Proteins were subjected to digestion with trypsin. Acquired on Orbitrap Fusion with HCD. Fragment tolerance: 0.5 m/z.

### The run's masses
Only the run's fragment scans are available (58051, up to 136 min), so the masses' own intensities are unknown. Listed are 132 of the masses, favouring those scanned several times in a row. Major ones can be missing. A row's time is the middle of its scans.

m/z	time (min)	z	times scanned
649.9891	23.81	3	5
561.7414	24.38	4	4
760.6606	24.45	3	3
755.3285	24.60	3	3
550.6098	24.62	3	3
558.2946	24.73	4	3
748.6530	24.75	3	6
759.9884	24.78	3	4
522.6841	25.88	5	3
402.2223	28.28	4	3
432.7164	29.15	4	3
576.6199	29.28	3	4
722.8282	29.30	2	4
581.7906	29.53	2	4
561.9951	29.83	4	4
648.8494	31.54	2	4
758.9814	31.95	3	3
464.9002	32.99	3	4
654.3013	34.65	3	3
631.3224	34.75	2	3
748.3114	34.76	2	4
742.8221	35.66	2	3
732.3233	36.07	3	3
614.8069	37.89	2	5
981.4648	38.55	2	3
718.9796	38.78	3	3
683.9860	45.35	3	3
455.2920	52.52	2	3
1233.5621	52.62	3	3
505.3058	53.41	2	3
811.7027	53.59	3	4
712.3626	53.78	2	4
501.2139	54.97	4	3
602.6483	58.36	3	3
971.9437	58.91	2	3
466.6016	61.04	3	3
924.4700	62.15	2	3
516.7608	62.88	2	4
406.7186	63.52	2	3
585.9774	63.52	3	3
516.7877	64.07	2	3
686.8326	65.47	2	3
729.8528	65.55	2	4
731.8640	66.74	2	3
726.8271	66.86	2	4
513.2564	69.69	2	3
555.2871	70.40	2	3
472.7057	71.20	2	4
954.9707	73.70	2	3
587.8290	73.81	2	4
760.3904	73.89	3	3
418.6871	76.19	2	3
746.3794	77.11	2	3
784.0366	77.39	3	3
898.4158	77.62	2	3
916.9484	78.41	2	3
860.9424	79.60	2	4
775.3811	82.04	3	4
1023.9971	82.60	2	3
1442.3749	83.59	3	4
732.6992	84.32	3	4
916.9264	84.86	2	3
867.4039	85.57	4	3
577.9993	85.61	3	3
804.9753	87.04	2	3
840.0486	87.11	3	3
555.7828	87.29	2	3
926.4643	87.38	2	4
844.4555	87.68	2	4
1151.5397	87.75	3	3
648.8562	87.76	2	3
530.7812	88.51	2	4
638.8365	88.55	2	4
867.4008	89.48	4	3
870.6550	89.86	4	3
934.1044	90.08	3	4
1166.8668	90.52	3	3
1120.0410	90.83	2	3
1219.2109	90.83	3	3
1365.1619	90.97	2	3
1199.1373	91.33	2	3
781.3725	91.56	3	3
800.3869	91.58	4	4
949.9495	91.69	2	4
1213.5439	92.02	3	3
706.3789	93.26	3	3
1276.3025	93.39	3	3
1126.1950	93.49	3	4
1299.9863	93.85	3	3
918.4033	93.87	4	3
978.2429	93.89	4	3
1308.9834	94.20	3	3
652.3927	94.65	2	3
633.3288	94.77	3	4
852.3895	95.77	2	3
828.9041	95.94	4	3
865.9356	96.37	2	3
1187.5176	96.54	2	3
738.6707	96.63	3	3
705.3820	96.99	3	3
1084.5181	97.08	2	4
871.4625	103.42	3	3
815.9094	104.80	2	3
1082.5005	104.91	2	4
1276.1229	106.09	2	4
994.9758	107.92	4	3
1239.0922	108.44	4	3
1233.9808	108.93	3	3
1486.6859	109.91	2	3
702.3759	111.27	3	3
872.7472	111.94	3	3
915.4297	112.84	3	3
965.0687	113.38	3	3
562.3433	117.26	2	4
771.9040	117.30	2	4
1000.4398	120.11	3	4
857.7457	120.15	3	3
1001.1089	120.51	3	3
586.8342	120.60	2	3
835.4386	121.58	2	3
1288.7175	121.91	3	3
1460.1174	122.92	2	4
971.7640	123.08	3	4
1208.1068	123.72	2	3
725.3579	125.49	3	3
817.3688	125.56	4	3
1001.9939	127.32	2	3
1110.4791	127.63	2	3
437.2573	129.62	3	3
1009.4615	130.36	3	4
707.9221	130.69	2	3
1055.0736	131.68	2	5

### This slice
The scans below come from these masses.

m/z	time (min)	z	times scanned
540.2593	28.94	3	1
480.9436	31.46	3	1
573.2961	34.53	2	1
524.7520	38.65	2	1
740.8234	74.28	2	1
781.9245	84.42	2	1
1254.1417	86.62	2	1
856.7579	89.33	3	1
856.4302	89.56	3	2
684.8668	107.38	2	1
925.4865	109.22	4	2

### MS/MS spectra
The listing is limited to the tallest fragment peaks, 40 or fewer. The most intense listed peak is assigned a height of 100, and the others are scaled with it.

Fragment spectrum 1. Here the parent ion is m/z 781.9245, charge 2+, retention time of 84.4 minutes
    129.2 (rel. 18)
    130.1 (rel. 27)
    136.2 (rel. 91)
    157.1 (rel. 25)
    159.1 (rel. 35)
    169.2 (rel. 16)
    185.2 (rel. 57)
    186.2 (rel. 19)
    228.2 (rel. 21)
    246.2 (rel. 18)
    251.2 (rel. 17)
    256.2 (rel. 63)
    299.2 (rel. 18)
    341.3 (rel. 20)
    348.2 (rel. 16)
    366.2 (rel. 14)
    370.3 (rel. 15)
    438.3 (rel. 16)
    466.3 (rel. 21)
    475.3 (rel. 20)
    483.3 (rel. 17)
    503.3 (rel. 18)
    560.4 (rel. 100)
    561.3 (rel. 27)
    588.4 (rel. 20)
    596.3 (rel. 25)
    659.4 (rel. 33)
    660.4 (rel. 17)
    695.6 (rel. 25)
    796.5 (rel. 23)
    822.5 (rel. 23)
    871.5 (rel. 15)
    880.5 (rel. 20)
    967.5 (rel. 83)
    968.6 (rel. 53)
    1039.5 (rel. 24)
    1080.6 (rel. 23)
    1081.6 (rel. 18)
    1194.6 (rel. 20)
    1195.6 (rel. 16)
Suggested sequence: IAALNISYELAQEK (prob. 99%)
Fragment annotation: 129.2 is y1-H2O | 130.1 is y1-NH3 | 136.2 is immonium Y | 157.1 is a2 | 185.2 is b2 | 228.2 is a3 | 256.2 is b3 | 341.3 is a4 | 466.3 is b5-NH3 | 475.3 is y4 | 483.3 is b5 | 588.4 is y5 | 596.3 is b6 | 880.5 is y7 | 967.5 is y8 | 968.6 is y8 isotope | 1080.6 is y9 | 1081.6 is y9 isotope | 1194.6 is y10 | 1195.6 is y10 isotope

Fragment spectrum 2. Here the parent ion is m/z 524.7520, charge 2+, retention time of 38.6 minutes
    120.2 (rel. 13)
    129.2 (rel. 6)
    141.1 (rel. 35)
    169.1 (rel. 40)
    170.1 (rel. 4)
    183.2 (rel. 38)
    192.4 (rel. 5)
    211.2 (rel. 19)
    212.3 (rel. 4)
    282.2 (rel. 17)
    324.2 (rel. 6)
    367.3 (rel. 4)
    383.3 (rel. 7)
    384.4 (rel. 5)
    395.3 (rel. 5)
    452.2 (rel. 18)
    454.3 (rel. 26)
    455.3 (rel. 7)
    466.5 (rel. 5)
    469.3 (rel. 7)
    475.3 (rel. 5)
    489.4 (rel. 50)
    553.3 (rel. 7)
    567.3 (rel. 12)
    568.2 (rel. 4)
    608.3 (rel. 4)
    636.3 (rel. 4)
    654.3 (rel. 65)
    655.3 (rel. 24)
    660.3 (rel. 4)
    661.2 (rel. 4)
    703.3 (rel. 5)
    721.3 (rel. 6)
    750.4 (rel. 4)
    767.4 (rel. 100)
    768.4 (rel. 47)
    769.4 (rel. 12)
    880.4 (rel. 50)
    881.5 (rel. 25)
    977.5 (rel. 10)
Suggested sequence: APILSDSS[+27.9949]CK (prob. 20%); or APILSDS[+27.9949]SCK (prob. 20%)
Localization is not certain.
Fragment annotation for the leading candidate: 129.2 is y1-H2O | 141.1 is a2 | 169.1 is b2 | 282.2 is b3 | 367.3 is a4 | 395.3 is b4 | 452.2 is y4 | 454.3 is a5 | 489.4 is y9++ | 567.3 is y5 | 568.2 is y5 isotope | 636.3 is y6-H2O | 654.3 is y6 | 655.3 is y6 isotope | 750.4 is y7-NH3 | 767.4 is y7 | 768.4 is y7 isotope | 880.4 is y8 | 881.5 is y8 isotope | 977.5 is y9

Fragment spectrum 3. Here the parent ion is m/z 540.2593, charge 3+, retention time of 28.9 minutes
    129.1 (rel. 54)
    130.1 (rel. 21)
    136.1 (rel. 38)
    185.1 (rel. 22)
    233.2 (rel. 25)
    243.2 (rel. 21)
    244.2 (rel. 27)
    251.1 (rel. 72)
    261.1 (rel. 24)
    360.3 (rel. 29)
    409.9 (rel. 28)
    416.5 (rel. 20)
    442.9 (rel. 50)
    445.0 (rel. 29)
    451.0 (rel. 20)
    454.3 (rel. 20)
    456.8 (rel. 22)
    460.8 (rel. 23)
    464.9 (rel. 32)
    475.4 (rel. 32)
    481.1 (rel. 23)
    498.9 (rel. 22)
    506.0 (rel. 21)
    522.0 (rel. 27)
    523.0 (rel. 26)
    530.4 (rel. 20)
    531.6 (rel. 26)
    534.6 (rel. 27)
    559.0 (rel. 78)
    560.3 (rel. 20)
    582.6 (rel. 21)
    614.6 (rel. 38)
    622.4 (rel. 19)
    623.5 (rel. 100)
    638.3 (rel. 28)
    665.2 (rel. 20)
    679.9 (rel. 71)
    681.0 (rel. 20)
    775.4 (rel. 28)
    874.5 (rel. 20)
Suggested sequence: EMIEGGKVHYN[+0.9840]GQR (prob. 98%)
Fragment annotation: 136.1 is immonium Y | 233.2 is a2 | 261.1 is b2 | 360.3 is y3 | 475.4 is y4 | 530.4 is y9++ | 534.6 is p-H2O+++ | 559.0 is y10++ | 560.3 is b5 | 623.5 is y11++ | 638.3 is y5 | 679.9 is y12++ | 775.4 is y6 | 874.5 is y7

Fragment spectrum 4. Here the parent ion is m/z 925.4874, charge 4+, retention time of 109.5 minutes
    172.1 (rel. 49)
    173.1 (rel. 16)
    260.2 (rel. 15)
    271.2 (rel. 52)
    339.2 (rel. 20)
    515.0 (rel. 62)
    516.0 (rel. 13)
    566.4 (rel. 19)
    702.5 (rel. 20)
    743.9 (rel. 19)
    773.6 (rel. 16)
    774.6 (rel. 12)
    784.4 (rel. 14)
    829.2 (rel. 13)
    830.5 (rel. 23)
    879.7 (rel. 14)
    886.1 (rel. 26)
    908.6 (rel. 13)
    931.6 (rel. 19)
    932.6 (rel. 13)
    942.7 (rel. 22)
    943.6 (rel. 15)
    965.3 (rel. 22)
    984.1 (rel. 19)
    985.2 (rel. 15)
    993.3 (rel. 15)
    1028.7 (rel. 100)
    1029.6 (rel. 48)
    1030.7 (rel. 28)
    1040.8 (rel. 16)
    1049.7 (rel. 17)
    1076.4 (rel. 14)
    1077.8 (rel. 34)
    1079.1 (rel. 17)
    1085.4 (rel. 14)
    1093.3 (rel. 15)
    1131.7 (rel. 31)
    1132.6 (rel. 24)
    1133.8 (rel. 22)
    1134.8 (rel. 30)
Suggested sequence: GNVINLSLGFSHPVDHQLPAGITAECPTQTEIVLK (prob. 90%)
Fragment annotation: 172.1 is b2 | 260.2 is y2 | 271.2 is b3 | 515.0 is y9++ | 566.4 is y10++ | 702.5 is y6 | 773.6 is y14++ | 830.5 is y7 | 886.1 is y17++ | 908.6 is b17++ | 931.6 is y8 | 932.6 is y8 isotope | 942.7 is y18++ | 965.3 is b18++ | 1028.7 is y9 | 1029.6 is y9 isotope | 1077.8 is b21++ | 1131.7 is y10

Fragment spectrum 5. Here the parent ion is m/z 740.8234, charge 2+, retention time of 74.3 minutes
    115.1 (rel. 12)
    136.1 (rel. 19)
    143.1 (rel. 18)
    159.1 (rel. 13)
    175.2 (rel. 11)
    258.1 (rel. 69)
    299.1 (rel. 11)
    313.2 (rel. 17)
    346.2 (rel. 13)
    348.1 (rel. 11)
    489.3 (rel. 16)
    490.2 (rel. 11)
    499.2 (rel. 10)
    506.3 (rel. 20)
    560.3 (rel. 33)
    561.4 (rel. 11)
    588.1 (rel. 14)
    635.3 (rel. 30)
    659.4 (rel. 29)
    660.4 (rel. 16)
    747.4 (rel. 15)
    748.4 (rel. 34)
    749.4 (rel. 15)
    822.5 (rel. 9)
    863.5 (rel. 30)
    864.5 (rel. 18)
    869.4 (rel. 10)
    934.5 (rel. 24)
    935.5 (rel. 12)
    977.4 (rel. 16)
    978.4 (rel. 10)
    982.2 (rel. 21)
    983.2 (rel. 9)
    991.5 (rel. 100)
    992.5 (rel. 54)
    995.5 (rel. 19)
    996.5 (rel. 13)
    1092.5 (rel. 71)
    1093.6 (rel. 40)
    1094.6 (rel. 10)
Suggested sequence: AADMTGADIEAMT[+27.9949]R (prob. 85%)
Fragment annotation: 115.1 is a2 | 143.1 is b2 | 175.2 is y1 | 258.1 is b3 | 489.3 is y4-NH3 | 490.2 is b5 | 506.3 is y4 | 635.3 is y5 | 748.4 is y6 | 749.4 is y6 isotope | 863.5 is y7 | 864.5 is y7 isotope | 934.5 is y8 | 935.5 is y8 isotope | 991.5 is y9 | 992.5 is y9 isotope | 1092.5 is y10 | 1093.6 is y10 isotope

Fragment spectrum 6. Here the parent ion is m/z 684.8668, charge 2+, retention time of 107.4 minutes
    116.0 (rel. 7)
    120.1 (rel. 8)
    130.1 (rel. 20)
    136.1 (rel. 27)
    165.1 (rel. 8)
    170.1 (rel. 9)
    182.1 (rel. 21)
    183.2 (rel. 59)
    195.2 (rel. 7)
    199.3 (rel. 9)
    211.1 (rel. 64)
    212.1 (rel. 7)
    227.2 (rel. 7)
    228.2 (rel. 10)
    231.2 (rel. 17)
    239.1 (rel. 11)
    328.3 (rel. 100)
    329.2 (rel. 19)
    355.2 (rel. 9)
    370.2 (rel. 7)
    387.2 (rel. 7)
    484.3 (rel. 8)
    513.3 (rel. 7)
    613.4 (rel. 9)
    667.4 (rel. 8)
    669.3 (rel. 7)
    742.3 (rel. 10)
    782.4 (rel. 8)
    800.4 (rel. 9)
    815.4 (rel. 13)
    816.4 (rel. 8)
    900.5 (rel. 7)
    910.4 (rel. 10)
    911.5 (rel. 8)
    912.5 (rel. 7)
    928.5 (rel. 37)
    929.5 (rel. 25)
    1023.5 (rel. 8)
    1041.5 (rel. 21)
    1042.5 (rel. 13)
Suggested sequence: LLQEEEEGLPLV (prob. 99%)
Fragment annotation: 199.3 is a2 | 227.2 is b2 | 231.2 is y2 | 328.3 is y3 | 355.2 is b3 | 484.3 is b4 | 613.4 is b5 | 742.3 is b6 | 900.5 is a8 | 910.4 is b8-H2O | 928.5 is b8 | 929.5 is b8 isotope | 1023.5 is b9-H2O | 1041.5 is b9 | 1042.5 is b9 isotope

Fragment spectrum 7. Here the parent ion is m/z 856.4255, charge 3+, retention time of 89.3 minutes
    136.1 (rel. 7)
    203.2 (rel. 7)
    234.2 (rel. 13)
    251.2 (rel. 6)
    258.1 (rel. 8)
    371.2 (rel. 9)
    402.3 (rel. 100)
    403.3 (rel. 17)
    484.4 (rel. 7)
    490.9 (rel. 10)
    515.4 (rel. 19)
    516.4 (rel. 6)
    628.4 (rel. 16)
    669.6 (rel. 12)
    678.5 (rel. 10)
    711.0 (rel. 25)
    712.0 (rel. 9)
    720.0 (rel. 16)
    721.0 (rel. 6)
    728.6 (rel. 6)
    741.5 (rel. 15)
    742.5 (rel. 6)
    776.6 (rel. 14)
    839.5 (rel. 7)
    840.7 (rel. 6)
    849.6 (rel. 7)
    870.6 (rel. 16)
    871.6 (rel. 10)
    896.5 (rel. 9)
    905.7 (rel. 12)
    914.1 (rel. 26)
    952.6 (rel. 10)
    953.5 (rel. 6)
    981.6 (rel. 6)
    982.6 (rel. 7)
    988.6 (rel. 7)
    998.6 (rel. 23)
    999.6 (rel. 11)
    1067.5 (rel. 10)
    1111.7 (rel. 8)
Suggested sequence: NGPGFHNDIDSNSTIQEILIPASK (prob. 99%)
Fragment annotation: 234.2 is y2 | 251.2 is b3-H2O | 258.1 is y5++ | 371.2 is y7++ | 402.3 is y4 | 403.3 is y4 isotope | 515.4 is y5 | 516.4 is y5 isotope | 628.4 is y6 | 669.6 is b13-H2O++ | 678.5 is b13++ | 720.0 is b14-H2O++ | 741.5 is y7 | 742.5 is y7 isotope | 776.6 is b15-H2O++ | 839.5 is b8 | 849.6 is b16++ | 870.6 is y8 | 871.6 is y8 isotope | 914.1 is b17++ | 952.6 is b9 | 953.5 is b9 isotope | 981.6 is y9-NH3 | 998.6 is y9 | 999.6 is y9 isotope | 1067.5 is b10 | 1111.7 is y10

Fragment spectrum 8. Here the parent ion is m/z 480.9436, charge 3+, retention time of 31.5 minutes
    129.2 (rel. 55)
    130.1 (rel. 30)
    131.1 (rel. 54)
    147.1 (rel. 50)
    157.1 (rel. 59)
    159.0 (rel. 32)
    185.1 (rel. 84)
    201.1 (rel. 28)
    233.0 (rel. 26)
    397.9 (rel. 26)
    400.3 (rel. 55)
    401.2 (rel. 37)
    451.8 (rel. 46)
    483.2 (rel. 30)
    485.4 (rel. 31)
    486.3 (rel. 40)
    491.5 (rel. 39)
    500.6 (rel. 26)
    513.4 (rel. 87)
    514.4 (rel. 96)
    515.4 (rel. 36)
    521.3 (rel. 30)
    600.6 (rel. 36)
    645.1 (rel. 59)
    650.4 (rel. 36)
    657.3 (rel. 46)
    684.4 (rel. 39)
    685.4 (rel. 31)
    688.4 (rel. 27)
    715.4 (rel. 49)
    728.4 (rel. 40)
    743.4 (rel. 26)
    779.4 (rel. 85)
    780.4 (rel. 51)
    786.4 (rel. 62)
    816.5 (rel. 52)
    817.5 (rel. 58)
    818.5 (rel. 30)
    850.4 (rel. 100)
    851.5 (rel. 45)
Suggested sequence: KGDVIVGANQQAIK (prob. 60%); or KGDVIIGANQQAVK (prob. 30%)
The evidence is split between these peptides.
Fragment annotation for the leading candidate: 129.2 is y1-H2O | 147.1 is y1 | 201.1 is b4++ | 400.3 is b4 | 483.2 is b10-H2O++ or b10-NH3++ | 513.4 is b5 | 521.3 is y10++ | 657.3 is y13++

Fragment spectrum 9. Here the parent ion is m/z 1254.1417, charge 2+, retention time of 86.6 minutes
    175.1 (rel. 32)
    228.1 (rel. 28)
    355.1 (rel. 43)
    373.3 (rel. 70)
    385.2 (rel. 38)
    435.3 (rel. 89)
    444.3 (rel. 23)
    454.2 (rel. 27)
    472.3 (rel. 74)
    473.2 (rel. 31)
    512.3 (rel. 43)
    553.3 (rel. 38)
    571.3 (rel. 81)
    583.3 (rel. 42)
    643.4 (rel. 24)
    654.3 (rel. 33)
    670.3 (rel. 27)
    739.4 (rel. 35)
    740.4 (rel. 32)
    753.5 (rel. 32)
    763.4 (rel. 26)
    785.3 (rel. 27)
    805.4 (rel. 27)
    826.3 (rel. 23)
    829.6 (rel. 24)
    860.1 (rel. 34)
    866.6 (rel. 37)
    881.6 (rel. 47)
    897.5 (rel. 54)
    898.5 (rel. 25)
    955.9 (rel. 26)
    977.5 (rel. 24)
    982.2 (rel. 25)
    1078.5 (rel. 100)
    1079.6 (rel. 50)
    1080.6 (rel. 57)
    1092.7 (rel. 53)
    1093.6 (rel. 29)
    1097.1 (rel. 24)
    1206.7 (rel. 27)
Suggested sequence: DASVVVVSSAISADNPEIVAAHEAR (prob. 99%)
Fragment annotation: 175.1 is y1 | 228.1 is y2-H2O | 355.1 is b4-H2O | 373.3 is b4 | 444.3 is a5 | 454.2 is b5-H2O | 472.3 is b5 | 473.2 is b5 isotope | 512.3 is y4 | 553.3 is b6-H2O | 571.3 is b6 | 583.3 is y5 | 654.3 is y6 | 670.3 is b7 | 739.4 is b8-H2O | 753.5 is y7 | 866.6 is y8 | 897.5 is b10-H2O | 898.5 is b10-H2O isotope | 977.5 is y9-H2O | 1092.7 is y10 | 1093.6 is y10 isotope | 1206.7 is y11

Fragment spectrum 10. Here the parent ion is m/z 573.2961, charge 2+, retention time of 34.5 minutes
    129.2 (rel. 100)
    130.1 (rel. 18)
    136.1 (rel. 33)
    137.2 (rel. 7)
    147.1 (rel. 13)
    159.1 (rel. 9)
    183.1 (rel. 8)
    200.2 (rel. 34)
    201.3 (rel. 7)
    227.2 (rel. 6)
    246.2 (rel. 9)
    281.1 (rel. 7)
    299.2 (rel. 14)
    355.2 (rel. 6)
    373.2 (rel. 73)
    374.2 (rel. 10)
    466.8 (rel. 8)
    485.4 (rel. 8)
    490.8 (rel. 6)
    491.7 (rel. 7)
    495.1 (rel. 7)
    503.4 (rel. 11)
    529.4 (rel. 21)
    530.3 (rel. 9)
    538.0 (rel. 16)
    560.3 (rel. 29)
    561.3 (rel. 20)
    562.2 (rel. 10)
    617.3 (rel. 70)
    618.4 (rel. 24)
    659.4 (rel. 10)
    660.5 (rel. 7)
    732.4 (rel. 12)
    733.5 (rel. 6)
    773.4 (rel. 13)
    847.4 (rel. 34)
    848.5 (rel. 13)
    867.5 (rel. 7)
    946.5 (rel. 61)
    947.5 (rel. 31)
Suggested sequence: AKVDDPFPEK (prob. 99%)
Fragment annotation: 129.2 is y1-H2O | 147.1 is y1 | 183.1 is b2-NH3 | 200.2 is b2 | 281.1 is b3-H2O | 299.2 is b3 | 355.2 is y3-H2O | 373.2 is y3 | 374.2 is y3 isotope | 529.4 is b5 | 530.3 is b5 isotope | 538.0 is y9++ | 617.3 is y5 | 618.4 is y5 isotope | 732.4 is y6 | 733.5 is y6 isotope | 773.4 is b7 | 847.4 is y7 | 848.5 is y7 isotope | 946.5 is y8 | 947.5 is y8 isotope

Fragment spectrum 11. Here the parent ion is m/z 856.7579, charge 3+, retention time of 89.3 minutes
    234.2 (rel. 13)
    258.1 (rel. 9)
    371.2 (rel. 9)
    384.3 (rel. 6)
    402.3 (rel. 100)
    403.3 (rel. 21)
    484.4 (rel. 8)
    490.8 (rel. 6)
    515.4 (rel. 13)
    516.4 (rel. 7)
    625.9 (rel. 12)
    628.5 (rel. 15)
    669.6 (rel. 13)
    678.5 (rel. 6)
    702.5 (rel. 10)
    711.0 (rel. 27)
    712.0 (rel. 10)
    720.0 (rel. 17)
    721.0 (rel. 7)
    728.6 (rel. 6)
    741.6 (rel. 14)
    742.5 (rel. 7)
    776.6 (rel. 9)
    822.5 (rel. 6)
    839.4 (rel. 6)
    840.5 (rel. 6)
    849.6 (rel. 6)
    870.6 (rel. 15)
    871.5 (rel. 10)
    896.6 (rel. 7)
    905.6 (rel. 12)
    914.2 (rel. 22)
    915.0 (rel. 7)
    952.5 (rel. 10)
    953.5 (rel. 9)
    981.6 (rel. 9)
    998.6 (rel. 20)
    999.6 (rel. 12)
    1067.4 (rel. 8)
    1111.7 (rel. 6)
Suggested sequence: N[+0.9840]GPGFHNDIDSNSTIQEILIPASK (prob. 45%); or NGPGFHNDIDSN[+0.9840]STIQEILIPASK (prob. 30%)
Localization is not certain.
Fragment annotation for the leading candidate: 234.2 is y2 | 258.1 is y5++ | 371.2 is y7++ | 384.3 is y4-H2O | 402.3 is y4 | 403.3 is y4 isotope | 515.4 is y5 | 628.5 is y6 | 741.6 is y7 | 742.5 is y7 isotope | 822.5 is b8-H2O | 870.6 is y8 | 871.5 is y8 isotope | 905.6 is b17-H2O++ | 981.6 is y9-NH3 | 998.6 is y9 | 999.6 is y9 isotope | 1111.7 is y10

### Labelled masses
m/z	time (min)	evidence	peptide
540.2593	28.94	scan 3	EMIEGGKVHYN[+0.9840]GQR
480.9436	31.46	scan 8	KGDVIVGANQQAIK (uncertain)
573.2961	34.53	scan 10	AKVDDPFPEK
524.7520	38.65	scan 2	APILSDSS[+27.9949]CK (only a guess)
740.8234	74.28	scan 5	AADMTGADIEAMT[+27.9949]R
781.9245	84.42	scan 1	IAALNISYELAQEK
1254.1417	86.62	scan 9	DASVVVVSSAISADNPEIVAAHEAR
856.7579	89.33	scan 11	N[+0.9840]GPGFHNDIDSNSTIQEILIPASK (only a guess)
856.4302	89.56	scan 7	NGPGFHNDIDSNSTIQEILIPASK
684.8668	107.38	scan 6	LLQEEEEGLPLV
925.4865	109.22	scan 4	GNVINLSLGFSHPVDHQLPAGITAECPTQTEIVLK